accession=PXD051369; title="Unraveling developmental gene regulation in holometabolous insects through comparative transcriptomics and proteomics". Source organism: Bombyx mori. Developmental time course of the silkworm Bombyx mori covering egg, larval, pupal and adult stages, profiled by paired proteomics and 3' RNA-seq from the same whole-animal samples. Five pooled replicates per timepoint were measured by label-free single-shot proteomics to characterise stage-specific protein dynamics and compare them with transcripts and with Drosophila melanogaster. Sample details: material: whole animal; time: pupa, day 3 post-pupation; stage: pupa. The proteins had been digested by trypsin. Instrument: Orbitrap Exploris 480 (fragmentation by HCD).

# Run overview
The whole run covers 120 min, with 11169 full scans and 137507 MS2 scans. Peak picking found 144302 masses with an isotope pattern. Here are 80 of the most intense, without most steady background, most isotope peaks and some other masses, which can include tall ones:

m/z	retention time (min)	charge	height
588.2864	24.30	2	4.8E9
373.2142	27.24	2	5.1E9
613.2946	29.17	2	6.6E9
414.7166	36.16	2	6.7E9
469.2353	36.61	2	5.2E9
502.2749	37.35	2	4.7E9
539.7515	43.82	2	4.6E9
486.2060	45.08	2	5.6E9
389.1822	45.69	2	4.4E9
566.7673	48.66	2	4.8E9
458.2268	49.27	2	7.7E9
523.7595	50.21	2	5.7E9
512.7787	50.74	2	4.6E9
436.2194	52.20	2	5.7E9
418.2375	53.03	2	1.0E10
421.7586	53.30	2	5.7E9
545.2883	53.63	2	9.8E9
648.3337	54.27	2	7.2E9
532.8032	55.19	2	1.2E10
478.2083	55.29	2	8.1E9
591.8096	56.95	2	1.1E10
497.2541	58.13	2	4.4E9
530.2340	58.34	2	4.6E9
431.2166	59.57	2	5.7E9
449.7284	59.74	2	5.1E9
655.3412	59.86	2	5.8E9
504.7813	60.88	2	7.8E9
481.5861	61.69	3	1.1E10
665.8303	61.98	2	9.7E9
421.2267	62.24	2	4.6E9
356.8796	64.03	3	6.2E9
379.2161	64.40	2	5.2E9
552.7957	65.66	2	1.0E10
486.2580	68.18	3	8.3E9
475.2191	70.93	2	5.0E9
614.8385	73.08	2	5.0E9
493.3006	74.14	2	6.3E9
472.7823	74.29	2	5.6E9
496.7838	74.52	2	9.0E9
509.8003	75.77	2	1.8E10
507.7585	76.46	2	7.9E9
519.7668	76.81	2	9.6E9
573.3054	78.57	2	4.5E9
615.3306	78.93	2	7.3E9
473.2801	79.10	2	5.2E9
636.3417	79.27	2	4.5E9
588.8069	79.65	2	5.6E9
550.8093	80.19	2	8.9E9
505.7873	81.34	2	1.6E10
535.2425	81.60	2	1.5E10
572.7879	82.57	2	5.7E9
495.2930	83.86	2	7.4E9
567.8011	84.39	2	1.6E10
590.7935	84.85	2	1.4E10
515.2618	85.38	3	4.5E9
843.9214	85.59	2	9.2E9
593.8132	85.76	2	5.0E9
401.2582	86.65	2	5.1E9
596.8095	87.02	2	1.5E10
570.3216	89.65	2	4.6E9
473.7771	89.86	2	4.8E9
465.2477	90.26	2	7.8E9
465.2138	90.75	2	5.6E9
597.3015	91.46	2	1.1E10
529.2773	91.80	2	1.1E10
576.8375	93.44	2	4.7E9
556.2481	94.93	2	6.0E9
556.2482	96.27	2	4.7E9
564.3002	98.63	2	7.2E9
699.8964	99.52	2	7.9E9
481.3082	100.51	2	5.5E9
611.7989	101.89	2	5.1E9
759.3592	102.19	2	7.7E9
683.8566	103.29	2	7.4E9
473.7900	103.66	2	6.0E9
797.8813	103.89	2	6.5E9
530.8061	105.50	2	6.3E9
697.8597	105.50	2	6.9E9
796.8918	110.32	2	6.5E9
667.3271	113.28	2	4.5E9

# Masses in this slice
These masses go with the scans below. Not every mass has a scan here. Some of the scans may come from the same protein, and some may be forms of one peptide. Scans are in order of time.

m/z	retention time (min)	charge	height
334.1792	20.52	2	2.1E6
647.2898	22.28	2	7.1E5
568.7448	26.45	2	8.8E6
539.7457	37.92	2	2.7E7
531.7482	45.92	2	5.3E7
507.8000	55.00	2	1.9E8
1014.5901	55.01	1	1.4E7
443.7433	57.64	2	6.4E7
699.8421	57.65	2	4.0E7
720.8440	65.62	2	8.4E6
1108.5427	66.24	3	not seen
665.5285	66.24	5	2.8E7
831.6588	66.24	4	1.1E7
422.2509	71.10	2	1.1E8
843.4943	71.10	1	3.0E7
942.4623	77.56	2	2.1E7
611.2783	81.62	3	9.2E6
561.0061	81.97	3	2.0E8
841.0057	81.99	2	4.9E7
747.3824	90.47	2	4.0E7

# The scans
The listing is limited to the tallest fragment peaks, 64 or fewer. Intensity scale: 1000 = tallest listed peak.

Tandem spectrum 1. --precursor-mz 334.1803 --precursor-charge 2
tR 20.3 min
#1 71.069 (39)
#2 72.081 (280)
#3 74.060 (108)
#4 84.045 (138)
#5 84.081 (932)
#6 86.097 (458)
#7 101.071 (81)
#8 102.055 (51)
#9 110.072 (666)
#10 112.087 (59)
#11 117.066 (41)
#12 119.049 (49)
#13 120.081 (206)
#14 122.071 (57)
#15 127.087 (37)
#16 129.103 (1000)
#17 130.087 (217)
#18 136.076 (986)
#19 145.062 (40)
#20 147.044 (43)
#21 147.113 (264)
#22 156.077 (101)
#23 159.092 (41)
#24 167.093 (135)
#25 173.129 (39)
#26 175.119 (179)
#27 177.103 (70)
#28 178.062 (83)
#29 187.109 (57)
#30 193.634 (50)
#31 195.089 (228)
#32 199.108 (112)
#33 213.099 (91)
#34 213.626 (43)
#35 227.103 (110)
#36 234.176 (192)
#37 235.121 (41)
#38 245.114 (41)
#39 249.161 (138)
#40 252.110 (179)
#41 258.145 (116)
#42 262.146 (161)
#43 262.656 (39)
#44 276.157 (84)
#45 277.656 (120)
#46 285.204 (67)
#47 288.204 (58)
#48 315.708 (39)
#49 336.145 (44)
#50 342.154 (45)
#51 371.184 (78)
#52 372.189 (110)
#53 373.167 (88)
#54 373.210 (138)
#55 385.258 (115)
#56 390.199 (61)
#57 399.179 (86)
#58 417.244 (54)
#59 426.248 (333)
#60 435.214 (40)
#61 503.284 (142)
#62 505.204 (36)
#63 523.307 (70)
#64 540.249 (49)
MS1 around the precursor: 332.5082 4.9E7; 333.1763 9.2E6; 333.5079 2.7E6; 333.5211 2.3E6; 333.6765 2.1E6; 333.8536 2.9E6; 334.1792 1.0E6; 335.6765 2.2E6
Fragment ions: -
Shortlist: none found

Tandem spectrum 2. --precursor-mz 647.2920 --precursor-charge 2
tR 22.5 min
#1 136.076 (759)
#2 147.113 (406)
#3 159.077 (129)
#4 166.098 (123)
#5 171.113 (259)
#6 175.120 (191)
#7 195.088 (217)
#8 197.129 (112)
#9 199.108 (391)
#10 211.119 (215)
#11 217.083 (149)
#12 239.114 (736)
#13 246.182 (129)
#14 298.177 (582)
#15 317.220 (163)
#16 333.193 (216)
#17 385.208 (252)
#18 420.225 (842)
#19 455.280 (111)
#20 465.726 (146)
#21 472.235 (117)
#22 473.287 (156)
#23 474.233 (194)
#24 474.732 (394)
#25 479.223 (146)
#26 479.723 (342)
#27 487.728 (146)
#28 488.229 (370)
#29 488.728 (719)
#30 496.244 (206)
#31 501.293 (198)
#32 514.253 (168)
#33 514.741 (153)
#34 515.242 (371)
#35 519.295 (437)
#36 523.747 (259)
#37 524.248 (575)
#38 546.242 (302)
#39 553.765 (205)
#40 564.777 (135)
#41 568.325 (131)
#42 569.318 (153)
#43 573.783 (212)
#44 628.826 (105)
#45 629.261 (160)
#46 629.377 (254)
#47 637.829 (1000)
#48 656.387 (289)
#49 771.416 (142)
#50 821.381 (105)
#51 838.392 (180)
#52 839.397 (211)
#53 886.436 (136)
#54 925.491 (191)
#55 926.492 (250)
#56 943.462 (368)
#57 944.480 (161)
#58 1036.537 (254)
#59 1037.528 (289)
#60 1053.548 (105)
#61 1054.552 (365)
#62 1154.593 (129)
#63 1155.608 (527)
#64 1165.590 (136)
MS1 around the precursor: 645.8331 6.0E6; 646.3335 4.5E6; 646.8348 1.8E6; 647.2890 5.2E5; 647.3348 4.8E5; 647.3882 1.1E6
Fragment ions: y1 +R 175.120, y6 656.387, y7 +D 771.416, y8 +D 886.436, y9 +G 943.462, y9^2+ 472.235, y10^2+ +Y 553.765, a2 159.077, Y immonium 136.076
Shortlist:
1) DAYGDDGPAQKR via the M+1 peak (prob. 0.80)

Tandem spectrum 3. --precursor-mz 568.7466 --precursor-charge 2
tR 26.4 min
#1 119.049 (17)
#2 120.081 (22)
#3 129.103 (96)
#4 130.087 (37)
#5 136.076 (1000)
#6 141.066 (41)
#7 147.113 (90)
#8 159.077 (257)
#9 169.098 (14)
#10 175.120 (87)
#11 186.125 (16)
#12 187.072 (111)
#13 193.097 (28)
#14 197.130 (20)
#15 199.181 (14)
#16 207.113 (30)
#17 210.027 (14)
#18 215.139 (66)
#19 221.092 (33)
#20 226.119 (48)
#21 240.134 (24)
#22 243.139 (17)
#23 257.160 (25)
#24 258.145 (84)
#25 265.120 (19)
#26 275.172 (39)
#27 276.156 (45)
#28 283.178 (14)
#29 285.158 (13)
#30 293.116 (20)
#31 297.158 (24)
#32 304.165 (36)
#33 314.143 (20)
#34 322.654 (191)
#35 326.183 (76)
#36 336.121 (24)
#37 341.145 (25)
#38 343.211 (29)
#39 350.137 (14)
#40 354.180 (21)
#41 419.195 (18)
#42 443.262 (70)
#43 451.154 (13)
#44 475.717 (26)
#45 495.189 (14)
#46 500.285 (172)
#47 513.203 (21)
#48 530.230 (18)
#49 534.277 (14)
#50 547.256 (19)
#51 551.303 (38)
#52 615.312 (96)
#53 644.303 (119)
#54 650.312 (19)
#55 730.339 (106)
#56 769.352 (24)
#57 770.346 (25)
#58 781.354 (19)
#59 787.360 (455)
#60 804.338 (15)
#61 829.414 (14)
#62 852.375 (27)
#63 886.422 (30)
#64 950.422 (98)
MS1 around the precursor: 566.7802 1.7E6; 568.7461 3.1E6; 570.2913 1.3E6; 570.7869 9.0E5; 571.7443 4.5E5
Fragment ions: y1 +K 147.113, y2 +Q 275.172, y4 +PA 443.262, y5 +G 500.285, y6 +D 615.312, y7 +D 730.339, y8 +G 787.360, y9 +Y 950.422, y9^2+ 475.717, b2 +DA 187.072, b3 +Y 350.137, y1-H2O 129.103, y1-NH3 130.087, y2-H2O 257.160, y2-NH3 258.145, y8-H2O 769.352, a2 159.077, PA internal 169.098, YG-CO internal 193.097, YG internal 221.092, GPA internal 226.119, PAQ internal 297.158, YGD internal 336.121, DGPA internal 341.145, GPAQ internal 354.180, Y immonium 136.076
Shortlist:
1) DAYGDDGPAQK (prob. 0.99)

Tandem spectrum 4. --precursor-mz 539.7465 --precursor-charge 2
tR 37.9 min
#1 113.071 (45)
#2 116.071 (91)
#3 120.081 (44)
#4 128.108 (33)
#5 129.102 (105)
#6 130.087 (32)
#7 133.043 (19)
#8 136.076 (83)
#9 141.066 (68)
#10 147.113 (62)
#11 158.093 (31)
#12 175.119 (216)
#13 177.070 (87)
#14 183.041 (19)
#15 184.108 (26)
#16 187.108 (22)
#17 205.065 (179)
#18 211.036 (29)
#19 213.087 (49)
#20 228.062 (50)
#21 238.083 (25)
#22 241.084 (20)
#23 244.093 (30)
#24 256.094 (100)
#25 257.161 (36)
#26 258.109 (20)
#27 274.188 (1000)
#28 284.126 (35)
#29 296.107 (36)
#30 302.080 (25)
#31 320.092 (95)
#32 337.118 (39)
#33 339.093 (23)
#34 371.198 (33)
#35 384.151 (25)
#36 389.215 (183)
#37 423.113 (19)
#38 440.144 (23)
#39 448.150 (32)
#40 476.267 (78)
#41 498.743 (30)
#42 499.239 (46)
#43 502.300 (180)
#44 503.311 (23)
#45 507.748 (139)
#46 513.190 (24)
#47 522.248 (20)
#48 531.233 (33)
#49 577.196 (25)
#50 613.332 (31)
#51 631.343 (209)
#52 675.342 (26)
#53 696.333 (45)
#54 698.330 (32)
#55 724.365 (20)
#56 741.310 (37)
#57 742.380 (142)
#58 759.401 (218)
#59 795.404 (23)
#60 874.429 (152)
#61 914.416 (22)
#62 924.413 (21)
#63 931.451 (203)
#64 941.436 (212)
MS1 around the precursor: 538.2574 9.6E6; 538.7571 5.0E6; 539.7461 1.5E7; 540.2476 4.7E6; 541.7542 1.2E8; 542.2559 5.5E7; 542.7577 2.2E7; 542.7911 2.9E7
Fragment ions: y1 +R 175.119, y2 +V 274.188, y3 +D 389.215, y4 +L 502.300, y5 +E 631.343, y6 +Q 759.401, y7 +D 874.429, y8 +G 931.451, b2 +M(+15.99)G 205.065, b3 +D 320.092, b4 +Q 448.150, b5 +E 577.196, y1-NH3 158.093, y2-NH3 257.161, y5-H2O 613.332, y6-NH3 742.380, y8-NH3 914.416, b2-CH4SO 141.066, b3-CH4SO 256.094, b3-H2O 302.080, b4-CH4SO 384.151, b7-CH4SO 741.310, a2 177.070, parent-CH4SO^2+ 507.748, parent-NH3^2+ 531.233, DQ internal 244.093, QE internal 258.109
Shortlist:
1) M(+15.99)GDQELDVR (prob. 0.99)

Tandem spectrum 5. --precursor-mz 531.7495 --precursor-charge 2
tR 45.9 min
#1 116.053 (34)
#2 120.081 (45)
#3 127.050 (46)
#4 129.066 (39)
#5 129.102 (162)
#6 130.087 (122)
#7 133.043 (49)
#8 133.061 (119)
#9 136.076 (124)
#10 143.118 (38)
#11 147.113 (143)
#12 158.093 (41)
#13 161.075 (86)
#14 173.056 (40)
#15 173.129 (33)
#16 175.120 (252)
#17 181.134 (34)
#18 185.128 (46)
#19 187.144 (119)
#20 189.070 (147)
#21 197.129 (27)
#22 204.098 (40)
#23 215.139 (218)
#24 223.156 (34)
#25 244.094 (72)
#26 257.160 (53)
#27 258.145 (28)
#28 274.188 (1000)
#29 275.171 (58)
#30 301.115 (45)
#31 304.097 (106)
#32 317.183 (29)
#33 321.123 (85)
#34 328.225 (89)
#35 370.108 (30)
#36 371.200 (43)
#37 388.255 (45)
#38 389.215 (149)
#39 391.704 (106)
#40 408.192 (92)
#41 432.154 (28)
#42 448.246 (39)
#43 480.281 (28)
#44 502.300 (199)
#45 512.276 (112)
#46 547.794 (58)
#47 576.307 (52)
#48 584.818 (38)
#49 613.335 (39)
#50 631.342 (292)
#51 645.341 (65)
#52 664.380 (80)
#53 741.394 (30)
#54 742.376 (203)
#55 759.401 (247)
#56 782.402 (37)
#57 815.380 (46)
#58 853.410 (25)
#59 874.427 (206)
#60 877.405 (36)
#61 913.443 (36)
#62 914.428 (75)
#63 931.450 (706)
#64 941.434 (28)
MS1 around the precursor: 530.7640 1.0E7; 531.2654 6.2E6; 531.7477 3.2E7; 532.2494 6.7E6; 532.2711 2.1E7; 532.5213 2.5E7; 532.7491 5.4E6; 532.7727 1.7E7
Relative to scan 4, the neutral mass is about 15.99 Da lighter. Shared peaks include that scan's y1, y2, y3, y4, y5, y6, y7 and y8. Shifted by that mass: that scan's b2 to 189.070, b3 to 304.097, b4 to 432.154.
Fragment ions: y1 +R 175.120, y2 +V 274.188, y3 +D 389.215, y4 +L 502.300, y5 +E 631.342, y6 +Q 759.401, y7 +D 874.427, y8 +G 931.450, b2 +MG 189.070, b3 +D 304.097, b4 +Q 432.154, y1-NH3 158.093, y2-NH3 257.160, y5-H2O 613.335, y6-H2O 741.394, y6-NH3 742.376, y8-H2O 913.443, y8-NH3 914.428, a2 161.075, GD internal 173.056, DQ internal 244.094, GDQ internal 301.115
Shortlist:
1) MGDQELDVR (prob. 0.99)

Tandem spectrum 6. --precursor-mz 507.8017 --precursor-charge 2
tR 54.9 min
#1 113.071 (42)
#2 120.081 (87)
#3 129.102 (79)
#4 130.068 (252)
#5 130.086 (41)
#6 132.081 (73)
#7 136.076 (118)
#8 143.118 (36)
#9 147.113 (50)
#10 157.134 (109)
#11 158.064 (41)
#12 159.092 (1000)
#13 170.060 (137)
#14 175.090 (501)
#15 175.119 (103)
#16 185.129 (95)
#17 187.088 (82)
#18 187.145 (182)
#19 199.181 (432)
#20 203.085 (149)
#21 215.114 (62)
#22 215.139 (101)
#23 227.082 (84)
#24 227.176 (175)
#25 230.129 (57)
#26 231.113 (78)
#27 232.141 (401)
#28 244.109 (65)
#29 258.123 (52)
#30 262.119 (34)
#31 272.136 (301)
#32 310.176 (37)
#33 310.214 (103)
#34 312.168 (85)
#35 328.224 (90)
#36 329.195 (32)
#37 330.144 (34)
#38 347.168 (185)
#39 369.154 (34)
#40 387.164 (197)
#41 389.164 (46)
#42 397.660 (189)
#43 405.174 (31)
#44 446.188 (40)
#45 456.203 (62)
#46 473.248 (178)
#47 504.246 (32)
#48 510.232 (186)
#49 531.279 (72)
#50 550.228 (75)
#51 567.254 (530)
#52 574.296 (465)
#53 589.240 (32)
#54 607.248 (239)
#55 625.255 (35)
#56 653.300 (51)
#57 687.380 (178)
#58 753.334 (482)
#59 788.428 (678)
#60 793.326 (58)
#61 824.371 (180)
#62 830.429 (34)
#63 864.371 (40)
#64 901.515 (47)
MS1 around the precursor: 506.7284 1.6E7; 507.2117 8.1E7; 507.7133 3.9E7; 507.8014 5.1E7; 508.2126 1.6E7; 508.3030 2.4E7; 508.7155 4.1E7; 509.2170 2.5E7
Fragment ions: y1 +R 175.119, y2 +G 232.141, y3 +P 329.195, y5 +GS 473.248, y6 +T 574.296, y7 +I 687.380, y8 +T 788.428, y9 +I 901.515, b2 +II 227.176, b3 +T 328.224, y2-NH3 215.114, y3-NH3 312.168, b3-H2O 310.214, a2 199.181
Shortlist:
1) IITITGSPGR (prob. 0.99)

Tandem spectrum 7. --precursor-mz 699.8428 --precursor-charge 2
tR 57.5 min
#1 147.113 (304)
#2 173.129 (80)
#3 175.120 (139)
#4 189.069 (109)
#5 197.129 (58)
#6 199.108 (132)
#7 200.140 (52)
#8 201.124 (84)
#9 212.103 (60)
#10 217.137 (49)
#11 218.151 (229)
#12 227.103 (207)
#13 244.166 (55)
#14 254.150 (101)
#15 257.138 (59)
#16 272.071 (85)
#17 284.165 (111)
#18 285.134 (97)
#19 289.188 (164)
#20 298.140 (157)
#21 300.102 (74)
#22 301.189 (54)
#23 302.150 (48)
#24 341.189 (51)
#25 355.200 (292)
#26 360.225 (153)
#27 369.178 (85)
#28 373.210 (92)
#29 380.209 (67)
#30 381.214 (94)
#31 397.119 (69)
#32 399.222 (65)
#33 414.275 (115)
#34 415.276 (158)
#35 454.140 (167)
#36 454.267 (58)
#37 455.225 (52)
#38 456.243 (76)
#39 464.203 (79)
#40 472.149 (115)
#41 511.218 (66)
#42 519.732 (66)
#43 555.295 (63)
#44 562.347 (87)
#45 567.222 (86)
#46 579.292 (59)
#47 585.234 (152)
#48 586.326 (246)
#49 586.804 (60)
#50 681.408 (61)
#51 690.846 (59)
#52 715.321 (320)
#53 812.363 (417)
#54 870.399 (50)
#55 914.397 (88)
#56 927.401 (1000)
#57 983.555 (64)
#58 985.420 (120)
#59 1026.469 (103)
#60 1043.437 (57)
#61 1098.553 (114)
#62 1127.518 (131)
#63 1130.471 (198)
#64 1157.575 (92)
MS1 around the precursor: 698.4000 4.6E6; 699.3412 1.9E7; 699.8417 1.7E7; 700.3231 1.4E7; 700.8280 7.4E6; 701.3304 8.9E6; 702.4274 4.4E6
Fragment ions: y1 +R 175.120, y5 555.295, y6 +C(+57.02) 715.321, y8 +PD 927.401, y8^2+ 464.203, y9 +V 1026.469, y10 +T 1127.518, b4 373.210, b3-H2O 254.150, b4-H2O 355.200, b5-H2O 454.267, a3 244.166
Shortlist:
1) ASITVPDC(+57.02)PGPER (prob. 0.90)

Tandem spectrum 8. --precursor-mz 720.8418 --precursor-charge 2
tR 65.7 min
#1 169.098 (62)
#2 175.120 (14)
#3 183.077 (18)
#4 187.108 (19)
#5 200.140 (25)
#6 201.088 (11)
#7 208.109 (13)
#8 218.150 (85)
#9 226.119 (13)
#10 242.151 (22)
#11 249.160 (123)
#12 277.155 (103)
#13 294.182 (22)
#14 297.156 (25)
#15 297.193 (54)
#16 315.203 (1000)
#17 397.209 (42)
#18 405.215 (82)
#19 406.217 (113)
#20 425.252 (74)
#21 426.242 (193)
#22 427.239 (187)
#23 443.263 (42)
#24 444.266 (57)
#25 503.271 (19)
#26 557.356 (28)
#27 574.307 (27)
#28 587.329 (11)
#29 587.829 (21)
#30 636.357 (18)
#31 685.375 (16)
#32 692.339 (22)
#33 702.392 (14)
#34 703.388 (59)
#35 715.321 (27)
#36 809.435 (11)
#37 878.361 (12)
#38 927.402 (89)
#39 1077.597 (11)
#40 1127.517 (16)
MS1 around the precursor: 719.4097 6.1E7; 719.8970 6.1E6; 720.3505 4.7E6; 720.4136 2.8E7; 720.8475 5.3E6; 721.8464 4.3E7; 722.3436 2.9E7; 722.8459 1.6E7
Fragment ions: y1 +R 175.120, y6 715.321, y8 +PD 927.402, y10 +TV 1127.517, b2 +(+42.01)-AS 201.088, b2-H2O 183.077, b4-H2O 397.209
Shortlist:
1) (+42.01)-ASITVPDC(+57.02)PGPER (prob. 0.40)

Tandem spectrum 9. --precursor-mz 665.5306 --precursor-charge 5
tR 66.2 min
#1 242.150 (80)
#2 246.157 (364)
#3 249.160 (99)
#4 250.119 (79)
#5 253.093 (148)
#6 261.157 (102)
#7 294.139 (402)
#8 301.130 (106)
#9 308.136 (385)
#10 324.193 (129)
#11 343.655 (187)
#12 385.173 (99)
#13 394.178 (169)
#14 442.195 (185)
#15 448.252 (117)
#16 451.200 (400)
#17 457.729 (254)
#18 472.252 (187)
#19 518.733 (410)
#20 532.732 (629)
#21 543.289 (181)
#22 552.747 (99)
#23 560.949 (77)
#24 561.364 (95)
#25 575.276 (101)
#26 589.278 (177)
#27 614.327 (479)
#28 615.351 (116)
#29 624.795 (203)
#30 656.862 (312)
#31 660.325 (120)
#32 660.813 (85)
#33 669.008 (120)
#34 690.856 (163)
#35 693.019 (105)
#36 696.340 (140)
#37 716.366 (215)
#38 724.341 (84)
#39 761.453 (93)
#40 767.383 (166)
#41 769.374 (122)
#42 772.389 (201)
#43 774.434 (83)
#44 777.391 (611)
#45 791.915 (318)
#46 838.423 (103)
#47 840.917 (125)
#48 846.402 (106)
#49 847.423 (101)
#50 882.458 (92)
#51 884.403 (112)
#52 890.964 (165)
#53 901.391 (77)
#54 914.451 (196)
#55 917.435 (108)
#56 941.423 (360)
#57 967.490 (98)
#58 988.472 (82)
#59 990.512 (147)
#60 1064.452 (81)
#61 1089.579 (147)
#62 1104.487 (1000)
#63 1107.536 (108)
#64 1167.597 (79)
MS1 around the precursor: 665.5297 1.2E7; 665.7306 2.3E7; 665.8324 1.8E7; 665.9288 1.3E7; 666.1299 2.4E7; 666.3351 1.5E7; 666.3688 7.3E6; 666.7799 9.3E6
Fragment ions: y2 +AR 246.157, y4 +PE 472.252, y5 +A 543.289, y6 +A 614.327, y7 +Y 777.391, y8 +H 914.451, y8^2+ 457.729, y11 +GPV 1167.597, y14^2+ +AAA 690.856, y15^2+ +Y 772.389, y16^2+ +H 840.917, y16^3+ 560.949, y19^2+ +GPV 967.490, y20^3+ +A 669.008, y22^3+ +AA 716.366, b2 +HD 253.093, b5^2+ +QPH 308.136, b6^2+ +A 343.655, b7^2+ +T 394.178, b8 +N 901.391, b8^2+ 451.200, b9 +Y 1064.452, b9^2+ 532.732, b10^2+ +I 589.278, b11^2+ +A 624.795, b14^2+ +AAG 724.341, b22^2+ 1107.536, b7-H2O^2+ 385.173, b8-H2O^2+ 442.195, HY internal 301.130
Shortlist:
1) HDQPHATNYIAAAGPVHYAAAGPVHYAAPEAR (prob. 0.99)
Another precursor seems to contribute: IIYGDSTADTFK, charge 2, m/z 665.83; its peaks: y7 769.374, y8 884.403, y9 941.423, y10 1104.487

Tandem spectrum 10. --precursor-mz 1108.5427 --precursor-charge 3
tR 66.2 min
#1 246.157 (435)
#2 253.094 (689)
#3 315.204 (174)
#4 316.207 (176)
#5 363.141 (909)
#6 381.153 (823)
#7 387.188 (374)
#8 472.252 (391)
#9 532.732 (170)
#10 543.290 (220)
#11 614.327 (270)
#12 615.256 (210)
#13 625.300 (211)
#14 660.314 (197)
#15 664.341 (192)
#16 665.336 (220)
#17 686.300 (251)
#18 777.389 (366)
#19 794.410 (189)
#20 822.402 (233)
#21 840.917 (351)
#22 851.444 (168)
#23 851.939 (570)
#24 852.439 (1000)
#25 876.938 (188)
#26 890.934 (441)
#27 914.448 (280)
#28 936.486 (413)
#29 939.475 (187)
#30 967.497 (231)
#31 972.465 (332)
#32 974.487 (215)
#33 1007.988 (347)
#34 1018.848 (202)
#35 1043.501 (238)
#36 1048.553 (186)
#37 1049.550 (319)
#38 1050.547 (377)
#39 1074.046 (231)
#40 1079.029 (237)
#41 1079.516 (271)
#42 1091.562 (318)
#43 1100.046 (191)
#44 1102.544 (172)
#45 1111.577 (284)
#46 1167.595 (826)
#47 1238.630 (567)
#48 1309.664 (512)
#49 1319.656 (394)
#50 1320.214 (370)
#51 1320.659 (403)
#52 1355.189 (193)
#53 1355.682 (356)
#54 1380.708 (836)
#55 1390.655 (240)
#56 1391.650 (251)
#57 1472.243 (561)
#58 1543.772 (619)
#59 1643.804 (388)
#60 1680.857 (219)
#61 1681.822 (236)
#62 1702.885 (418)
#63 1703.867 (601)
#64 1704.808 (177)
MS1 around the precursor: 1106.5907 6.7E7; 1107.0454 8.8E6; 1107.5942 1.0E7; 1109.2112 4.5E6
The same neutral mass as scan 9, at another charge and at about the same time. Shared peaks include that scan's y4, y5, y6, y7, y8, y11, y16^2+ and y19^2+.
Fragment ions: y2 +AR 246.157, y4 +PE 472.252, y5 +A 543.290, y6 +A 614.327, y7 +Y 777.389, y8 +H 914.448, y11 +GPV 1167.595, y12 +A 1238.630, y13 +A 1309.664, y14 +A 1380.708, y15 +Y 1543.772, y16^2+ +H 840.917, y19^2+ +GPV 967.497, y22^2+ +AAA 1074.046, y26^2+ 1319.656, y27^2+ +A 1355.189, y29^2+ +PH 1472.243, b2 +HD 253.094, b3 +Q 381.153, b6 +PHA 686.300, b9^2+ +TNY 532.732, b12^2+ +IAA 660.314, b13 +A 1390.655, b16 +GPV 1643.804, b16^2+ 822.402, b17^2+ +H 890.934, b18^2+ +Y 972.465, b19^2+ +A 1007.988, b20^2+ +A 1043.501, b21^2+ +A 1079.029, b3-H2O 363.141, parent-H2O^3+ 1102.544, y27^2+ M+1 1355.682, b13 M+1 1391.650
Shortlist:
1) HDQPHATNYIAAAGPVHYAAAGPVHYAAPEAR (prob. 0.99)

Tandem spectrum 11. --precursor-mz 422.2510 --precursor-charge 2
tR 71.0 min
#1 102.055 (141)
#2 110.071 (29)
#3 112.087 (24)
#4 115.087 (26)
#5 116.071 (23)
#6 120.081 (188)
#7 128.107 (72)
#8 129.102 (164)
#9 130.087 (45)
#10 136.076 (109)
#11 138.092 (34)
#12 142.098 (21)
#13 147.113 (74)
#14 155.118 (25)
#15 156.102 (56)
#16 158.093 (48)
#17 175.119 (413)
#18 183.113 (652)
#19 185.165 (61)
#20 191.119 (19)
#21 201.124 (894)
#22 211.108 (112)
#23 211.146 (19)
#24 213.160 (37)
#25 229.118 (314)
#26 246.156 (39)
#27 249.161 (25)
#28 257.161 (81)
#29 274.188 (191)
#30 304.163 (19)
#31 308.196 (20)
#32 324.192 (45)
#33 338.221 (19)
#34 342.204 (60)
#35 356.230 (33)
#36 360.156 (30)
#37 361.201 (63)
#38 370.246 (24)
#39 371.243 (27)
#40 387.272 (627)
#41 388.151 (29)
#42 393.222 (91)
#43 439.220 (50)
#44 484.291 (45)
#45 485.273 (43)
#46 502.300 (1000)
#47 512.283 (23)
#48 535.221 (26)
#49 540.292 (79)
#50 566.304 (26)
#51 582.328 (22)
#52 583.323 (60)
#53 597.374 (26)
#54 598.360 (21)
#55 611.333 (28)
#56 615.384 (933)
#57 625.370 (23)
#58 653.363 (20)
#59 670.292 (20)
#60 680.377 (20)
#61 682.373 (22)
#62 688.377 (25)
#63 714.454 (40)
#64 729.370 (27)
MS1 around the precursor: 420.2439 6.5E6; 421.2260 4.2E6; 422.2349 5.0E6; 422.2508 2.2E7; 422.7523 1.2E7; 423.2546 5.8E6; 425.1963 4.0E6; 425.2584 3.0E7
Fragment ions: y1 +R 175.119, y2 +V 274.188, y3 +L 387.272, y4 +D 502.300, y5 +L 615.384, y5^2+ 308.196, y6 +V 714.454, b2 +EV 229.118, b3 +L 342.204, y1-NH3 158.093, y2-NH3 257.161, y3-NH3 370.246, y4-H2O 484.291, y4-NH3 485.273, y5-H2O 597.374, y5-NH3 598.360, b2-H2O 211.108, b3-H2O 324.192, b4-H2O 439.220, a1 102.055, a2 201.124, VL-CO internal 185.165, VL internal 213.160, R-NH3 immonium 112.087
Shortlist:
1) EVLDLVR (prob. 0.95)

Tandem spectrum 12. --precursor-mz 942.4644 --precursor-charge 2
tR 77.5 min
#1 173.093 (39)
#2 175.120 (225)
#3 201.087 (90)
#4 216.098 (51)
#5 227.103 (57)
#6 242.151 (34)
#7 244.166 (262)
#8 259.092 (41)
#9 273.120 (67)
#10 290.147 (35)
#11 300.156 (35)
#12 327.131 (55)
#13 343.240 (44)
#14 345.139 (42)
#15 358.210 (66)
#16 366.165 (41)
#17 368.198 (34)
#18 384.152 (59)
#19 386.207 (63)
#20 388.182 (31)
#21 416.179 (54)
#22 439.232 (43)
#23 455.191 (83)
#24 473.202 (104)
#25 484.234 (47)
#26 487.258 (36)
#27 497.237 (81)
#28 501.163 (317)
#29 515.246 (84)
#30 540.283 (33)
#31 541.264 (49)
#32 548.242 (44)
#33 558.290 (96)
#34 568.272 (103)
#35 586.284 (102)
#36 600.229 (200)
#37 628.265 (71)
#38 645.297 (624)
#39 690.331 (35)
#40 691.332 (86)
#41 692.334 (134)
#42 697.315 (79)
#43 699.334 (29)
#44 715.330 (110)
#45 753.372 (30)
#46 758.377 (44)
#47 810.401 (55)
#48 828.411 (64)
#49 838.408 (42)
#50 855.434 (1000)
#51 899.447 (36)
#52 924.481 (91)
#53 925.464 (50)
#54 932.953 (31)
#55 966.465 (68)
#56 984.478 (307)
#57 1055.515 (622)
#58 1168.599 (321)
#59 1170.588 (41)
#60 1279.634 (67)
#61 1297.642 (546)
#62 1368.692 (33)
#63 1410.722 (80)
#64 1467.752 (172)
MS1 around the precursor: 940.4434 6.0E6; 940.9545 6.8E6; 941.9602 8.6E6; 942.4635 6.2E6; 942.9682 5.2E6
Fragment ions: y1 +R 175.120, y2 +D 290.147, y5 +GSN 548.242, y6 +P 645.297, y7 +L 758.377, y8 +P 855.434, y9 +E 984.478, y10 +A 1055.515, y11 +I 1168.599, y12 +E 1297.642, y13 +I 1410.722, y14 +G 1467.752, b2 +AE 201.087, b4 +SG 345.139, b5 +A 416.179, b6 +G 473.202, b7 +I 586.284, b8 +E 715.330, b9 +I 828.411, b10 +A 899.447, y2-NH3 273.120, y6-NH3 628.265, y8-NH3 838.408, y9-H2O 966.465, y9-NH3^2+ 484.234, y12-H2O 1279.634, b4-H2O 327.131, b6-H2O 455.191, b7-H2O 568.272, b8-H2O 697.315, b9-H2O 810.401, a2 173.093, a5 388.182, a7 558.290, parent-H2O^2+ 932.953, SGA internal 216.098, EP internal 227.103, AGI internal 242.151, GIE internal 300.156
Shortlist:
1) AESGAGIEIAEPLPGSNDR via the M+1 peak (prob. 0.99)

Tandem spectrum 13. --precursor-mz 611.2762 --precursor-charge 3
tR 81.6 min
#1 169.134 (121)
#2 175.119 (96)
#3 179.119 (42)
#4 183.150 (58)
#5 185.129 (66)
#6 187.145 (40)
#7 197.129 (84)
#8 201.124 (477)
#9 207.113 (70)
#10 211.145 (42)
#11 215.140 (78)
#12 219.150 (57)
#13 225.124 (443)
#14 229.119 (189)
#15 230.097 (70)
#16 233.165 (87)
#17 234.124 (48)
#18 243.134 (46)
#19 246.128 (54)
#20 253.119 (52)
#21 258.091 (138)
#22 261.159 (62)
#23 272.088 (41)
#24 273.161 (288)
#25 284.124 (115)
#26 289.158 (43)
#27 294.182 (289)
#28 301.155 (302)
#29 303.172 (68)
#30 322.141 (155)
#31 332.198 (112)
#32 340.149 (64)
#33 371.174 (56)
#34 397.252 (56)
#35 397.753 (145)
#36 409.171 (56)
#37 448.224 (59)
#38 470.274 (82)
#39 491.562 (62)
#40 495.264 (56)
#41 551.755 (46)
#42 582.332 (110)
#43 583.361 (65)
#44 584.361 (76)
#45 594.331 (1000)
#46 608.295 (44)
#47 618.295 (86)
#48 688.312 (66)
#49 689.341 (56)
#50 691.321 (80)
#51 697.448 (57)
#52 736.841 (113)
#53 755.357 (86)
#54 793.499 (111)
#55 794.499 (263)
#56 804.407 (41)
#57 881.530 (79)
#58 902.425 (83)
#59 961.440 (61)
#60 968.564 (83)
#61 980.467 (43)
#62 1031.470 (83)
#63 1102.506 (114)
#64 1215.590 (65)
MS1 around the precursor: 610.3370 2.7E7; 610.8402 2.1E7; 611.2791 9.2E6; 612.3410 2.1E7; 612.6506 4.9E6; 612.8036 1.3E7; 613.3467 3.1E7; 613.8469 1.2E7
Fragment ions: y1 +R 175.119, y6 618.295, y7 +H 755.357, y8 +F 902.425, y9 +E 1031.470, y10 +A 1102.506, y10^2+ 551.755, y11 +L 1215.590, y11^2+ 608.295, y12^2+ +C(+57.02) 688.312, y13^2+ +P 736.841, y13^3+ 491.562, b2 +DI 229.119, a2 201.124, PC(+57.02)L internal 371.174
Shortlist:
1) DIMPC(+57.02)LAEFHNQGGSR (prob. 0.90)

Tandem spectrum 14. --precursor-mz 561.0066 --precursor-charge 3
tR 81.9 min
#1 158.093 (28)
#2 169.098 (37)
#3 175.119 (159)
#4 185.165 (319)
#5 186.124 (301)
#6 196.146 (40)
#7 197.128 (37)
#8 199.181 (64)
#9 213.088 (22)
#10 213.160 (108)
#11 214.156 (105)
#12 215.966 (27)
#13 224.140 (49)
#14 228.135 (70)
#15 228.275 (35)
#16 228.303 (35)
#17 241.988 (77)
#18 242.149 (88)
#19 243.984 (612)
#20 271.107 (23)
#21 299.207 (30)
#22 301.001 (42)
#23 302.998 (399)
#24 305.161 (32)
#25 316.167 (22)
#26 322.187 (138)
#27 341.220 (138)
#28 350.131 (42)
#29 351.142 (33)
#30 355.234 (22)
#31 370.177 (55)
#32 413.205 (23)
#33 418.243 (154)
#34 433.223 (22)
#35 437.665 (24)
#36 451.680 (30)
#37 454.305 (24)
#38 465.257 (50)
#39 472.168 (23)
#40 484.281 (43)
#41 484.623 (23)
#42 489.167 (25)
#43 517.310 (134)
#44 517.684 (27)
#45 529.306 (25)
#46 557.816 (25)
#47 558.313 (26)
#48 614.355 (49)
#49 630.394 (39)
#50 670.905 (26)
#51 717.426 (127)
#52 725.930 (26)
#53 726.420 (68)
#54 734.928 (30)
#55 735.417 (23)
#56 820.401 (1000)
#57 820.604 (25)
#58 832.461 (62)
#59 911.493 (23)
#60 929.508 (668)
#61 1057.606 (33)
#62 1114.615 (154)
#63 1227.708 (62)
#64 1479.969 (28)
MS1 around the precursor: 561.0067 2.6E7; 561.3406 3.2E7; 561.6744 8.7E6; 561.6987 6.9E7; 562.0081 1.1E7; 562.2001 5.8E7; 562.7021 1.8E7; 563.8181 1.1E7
Fragment ions: y1 +R 175.119, y4 +SGV 418.243, y5 +V 517.310, y6 +I 630.394, y7 +S 717.426, y8 +D 832.461, y9 +P 929.508, y9^2+ 465.257, y10 +K 1057.606, y10^2+ 529.306, y11 +G 1114.615, y11^2+ 557.816, y12 +I 1227.708, y12^2+ 614.355, y13^2+ +L 670.905, y14^2+ +Q 734.928, b2 +IV 213.160, b3 +Q 341.220, b4 +L 454.305, y1-NH3 158.093, y9-H2O 911.493, y14-H2O^2+ 725.930, y14-NH3^2+ 726.420, a2 185.165, GK internal 186.124, PD internal 213.088, QL-CO internal 214.156, VQ internal 228.135, QL internal 242.149, IGK internal 299.207, QLI internal 355.234, PDSI internal 413.205, y11^2+ M+1 558.313
Shortlist:
1) IVQLIGKPDSIVSGVR (prob. 0.99)

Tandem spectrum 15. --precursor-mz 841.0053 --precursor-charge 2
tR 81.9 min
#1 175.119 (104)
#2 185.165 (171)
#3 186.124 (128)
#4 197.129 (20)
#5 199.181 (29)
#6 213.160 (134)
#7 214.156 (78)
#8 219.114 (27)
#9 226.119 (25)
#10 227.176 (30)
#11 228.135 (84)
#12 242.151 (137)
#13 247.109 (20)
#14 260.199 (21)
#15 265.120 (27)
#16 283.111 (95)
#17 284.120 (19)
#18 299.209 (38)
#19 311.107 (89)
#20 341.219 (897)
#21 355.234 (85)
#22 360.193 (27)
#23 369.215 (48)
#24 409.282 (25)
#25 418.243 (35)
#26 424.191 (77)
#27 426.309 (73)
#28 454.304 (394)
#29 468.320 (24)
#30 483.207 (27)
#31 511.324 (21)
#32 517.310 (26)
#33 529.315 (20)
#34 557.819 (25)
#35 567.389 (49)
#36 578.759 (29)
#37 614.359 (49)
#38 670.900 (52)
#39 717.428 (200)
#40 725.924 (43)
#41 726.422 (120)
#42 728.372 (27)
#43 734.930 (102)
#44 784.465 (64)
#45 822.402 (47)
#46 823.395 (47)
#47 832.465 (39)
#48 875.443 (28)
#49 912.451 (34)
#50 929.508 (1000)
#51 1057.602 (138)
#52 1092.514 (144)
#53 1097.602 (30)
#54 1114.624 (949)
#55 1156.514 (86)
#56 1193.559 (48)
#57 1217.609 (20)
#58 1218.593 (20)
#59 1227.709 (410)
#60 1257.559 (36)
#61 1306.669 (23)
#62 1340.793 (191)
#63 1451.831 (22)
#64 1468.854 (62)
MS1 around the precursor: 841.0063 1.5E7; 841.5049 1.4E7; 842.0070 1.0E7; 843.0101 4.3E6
The same neutral mass as scan 14, in a different charge state and at about the same time. The peaks in common include scan 14's y9, y10, y11, y11^2+, y12, y12^2+, y13^2+ and y14^2+.
Fragment ions: y1 +R 175.119, y4 +SGV 418.243, y5 +V 517.310, y7 +SI 717.428, y9 +PD 929.508, y10 +K 1057.602, y11 +G 1114.624, y11^2+ 557.819, y12 +I 1227.709, y12^2+ 614.359, y13 +L 1340.793, y13^2+ 670.900, y14 +Q 1468.854, y14^2+ 734.930, y15^2+ +V 784.465, b2 +IV 213.160, b3 +Q 341.219, b4 +L 454.304, b5 +I 567.389, y11-NH3 1097.602, y14-NH3 1451.831, y14-H2O^2+ 725.924, y14-NH3^2+ 726.422, a2 185.165, a4 426.309, GK internal 186.124, LI-CO internal 199.181, QL-CO internal 214.156, LI internal 227.176, VQ internal 228.135, QL internal 242.151, IGK internal 299.209, QLI internal 355.234
Shortlist:
1) IVQLIGKPDSIVSGVR (prob. 0.99)

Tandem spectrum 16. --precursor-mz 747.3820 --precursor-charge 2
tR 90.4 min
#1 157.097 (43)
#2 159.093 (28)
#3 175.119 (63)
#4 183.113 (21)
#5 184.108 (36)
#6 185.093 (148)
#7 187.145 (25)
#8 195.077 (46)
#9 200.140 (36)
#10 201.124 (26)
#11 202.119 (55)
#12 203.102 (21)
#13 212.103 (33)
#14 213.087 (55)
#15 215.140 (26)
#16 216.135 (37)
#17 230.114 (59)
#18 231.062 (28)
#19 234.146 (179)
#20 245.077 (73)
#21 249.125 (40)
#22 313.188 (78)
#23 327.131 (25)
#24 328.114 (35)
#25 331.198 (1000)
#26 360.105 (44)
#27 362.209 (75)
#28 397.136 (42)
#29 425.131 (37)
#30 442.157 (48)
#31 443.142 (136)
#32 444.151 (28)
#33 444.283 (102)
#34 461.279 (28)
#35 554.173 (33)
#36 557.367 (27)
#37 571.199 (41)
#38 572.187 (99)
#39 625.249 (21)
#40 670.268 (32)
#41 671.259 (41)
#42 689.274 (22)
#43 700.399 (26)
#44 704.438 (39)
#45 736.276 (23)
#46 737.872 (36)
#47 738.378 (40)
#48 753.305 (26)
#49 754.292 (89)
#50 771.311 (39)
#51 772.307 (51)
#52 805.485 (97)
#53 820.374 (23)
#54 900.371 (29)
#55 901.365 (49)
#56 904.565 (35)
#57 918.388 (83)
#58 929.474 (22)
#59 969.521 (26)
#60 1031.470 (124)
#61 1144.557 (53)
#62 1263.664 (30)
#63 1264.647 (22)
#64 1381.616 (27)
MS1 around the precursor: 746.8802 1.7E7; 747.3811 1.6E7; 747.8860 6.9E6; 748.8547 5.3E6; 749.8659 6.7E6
Fragment ions: y2 +SK 234.146, y3 +P 331.198, y4 +I 444.283, y5 +L 557.367, y6 +F 704.438, y7 +T 805.485, b2 +QT 230.114, y2-H2O 216.135, y3-H2O 313.188, b2-H2O 212.103, b2-NH3 213.087, b3-H2O 327.131, b3-NH3 328.114, b4-H2O 442.157, b4-NH3 443.142, b5-H2O 571.199, b5-NH3 572.187, b6-H2O 670.268, b6-NH3 671.259, b7-H2O 771.311, b7-NH3 772.307, b8-H2O 918.388, b9-H2O 1031.470, b10-H2O 1144.557, a2 202.119, parent-H2O^2+ 737.872, PS-CO internal 157.097, VT-H2O internal 183.113, PS internal 185.093, VT internal 201.124, DD internal 231.062, DE internal 245.077, TF internal 249.125, DDE internal 360.105, TFL internal 362.209, VTFL internal 461.279, parent-H2O^2+ M+1 738.378
Shortlist:
1) QTDDEVTFLIPSK via the M+1 peak (prob. 0.99)

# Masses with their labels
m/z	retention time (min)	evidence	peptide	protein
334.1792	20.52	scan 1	unknown	-
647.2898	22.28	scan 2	DAYGDDGPAQKR via the M+1 peak (uncertain)	K Homology domain-containing protein (A0A8R2DNQ0), if the peptide is right
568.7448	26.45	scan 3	DAYGDDGPAQK	K Homology domain-containing protein (A0A8R2DNQ0)
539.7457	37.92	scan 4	M(+15.99)GDQELDVR	K Homology domain-containing protein (A0A8R2DNQ0)
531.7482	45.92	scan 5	MGDQELDVR	K Homology domain-containing protein (A0A8R2DNQ0)
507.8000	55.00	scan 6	IITITGSPGR	K Homology domain-containing protein (A0A8R2DNQ0)
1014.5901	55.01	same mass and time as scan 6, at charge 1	IITITGSPGR	K Homology domain-containing protein (A0A8R2DNQ0)
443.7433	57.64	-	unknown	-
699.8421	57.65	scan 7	ASITVPDC(+57.02)PGPER	K Homology domain-containing protein (A0A8R2DNQ0)
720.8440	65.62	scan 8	(+42.01)-ASITVPDC(+57.02)PGPER (only a guess)	K Homology domain-containing protein (A0A8R2DNQ0), if the peptide is right
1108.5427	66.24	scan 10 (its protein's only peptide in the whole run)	HDQPHATNYIAAAGPVHYAAAGPVHYAAPEAR	BmorCPR105 (rests on one peptide)
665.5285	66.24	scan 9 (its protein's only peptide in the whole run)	HDQPHATNYIAAAGPVHYAAAGPVHYAAPEAR	BmorCPR105 (rests on one peptide)
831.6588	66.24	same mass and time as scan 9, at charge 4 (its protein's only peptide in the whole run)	HDQPHATNYIAAAGPVHYAAAGPVHYAAPEAR	BmorCPR105 (rests on one peptide)
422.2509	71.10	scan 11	EVLDLVR	K Homology domain-containing protein (A0A8R2DNQ0)
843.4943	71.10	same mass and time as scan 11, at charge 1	EVLDLVR	K Homology domain-containing protein (A0A8R2DNQ0)
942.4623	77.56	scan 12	AESGAGIEIAEPLPGSNDR via the M+1 peak	K Homology domain-containing protein (A0A8R2DNQ0)
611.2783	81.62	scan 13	DIMPC(+57.02)LAEFHNQGGSR	K Homology domain-containing protein (A0A8R2DNQ0)
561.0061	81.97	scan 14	IVQLIGKPDSIVSGVR	K Homology domain-containing protein (A0A8R2DNQ0)
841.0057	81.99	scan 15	IVQLIGKPDSIVSGVR	K Homology domain-containing protein (A0A8R2DNQ0)
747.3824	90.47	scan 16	QTDDEVTFLIPSK via the M+1 peak	K Homology domain-containing protein (A0A8R2DNQ0)

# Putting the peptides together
- Scans 3, 4, 5, 6, 7, 11, 12, 13, 14, 15 and 16: 9 peptides of K Homology domain-containing protein (A0A8R2DNQ0). These scans cover residues 4-14, 18-30, 52-64, 82-106, 150-172 and 335-363 of its 393 residues. Scans 2 and 8 may belong here too.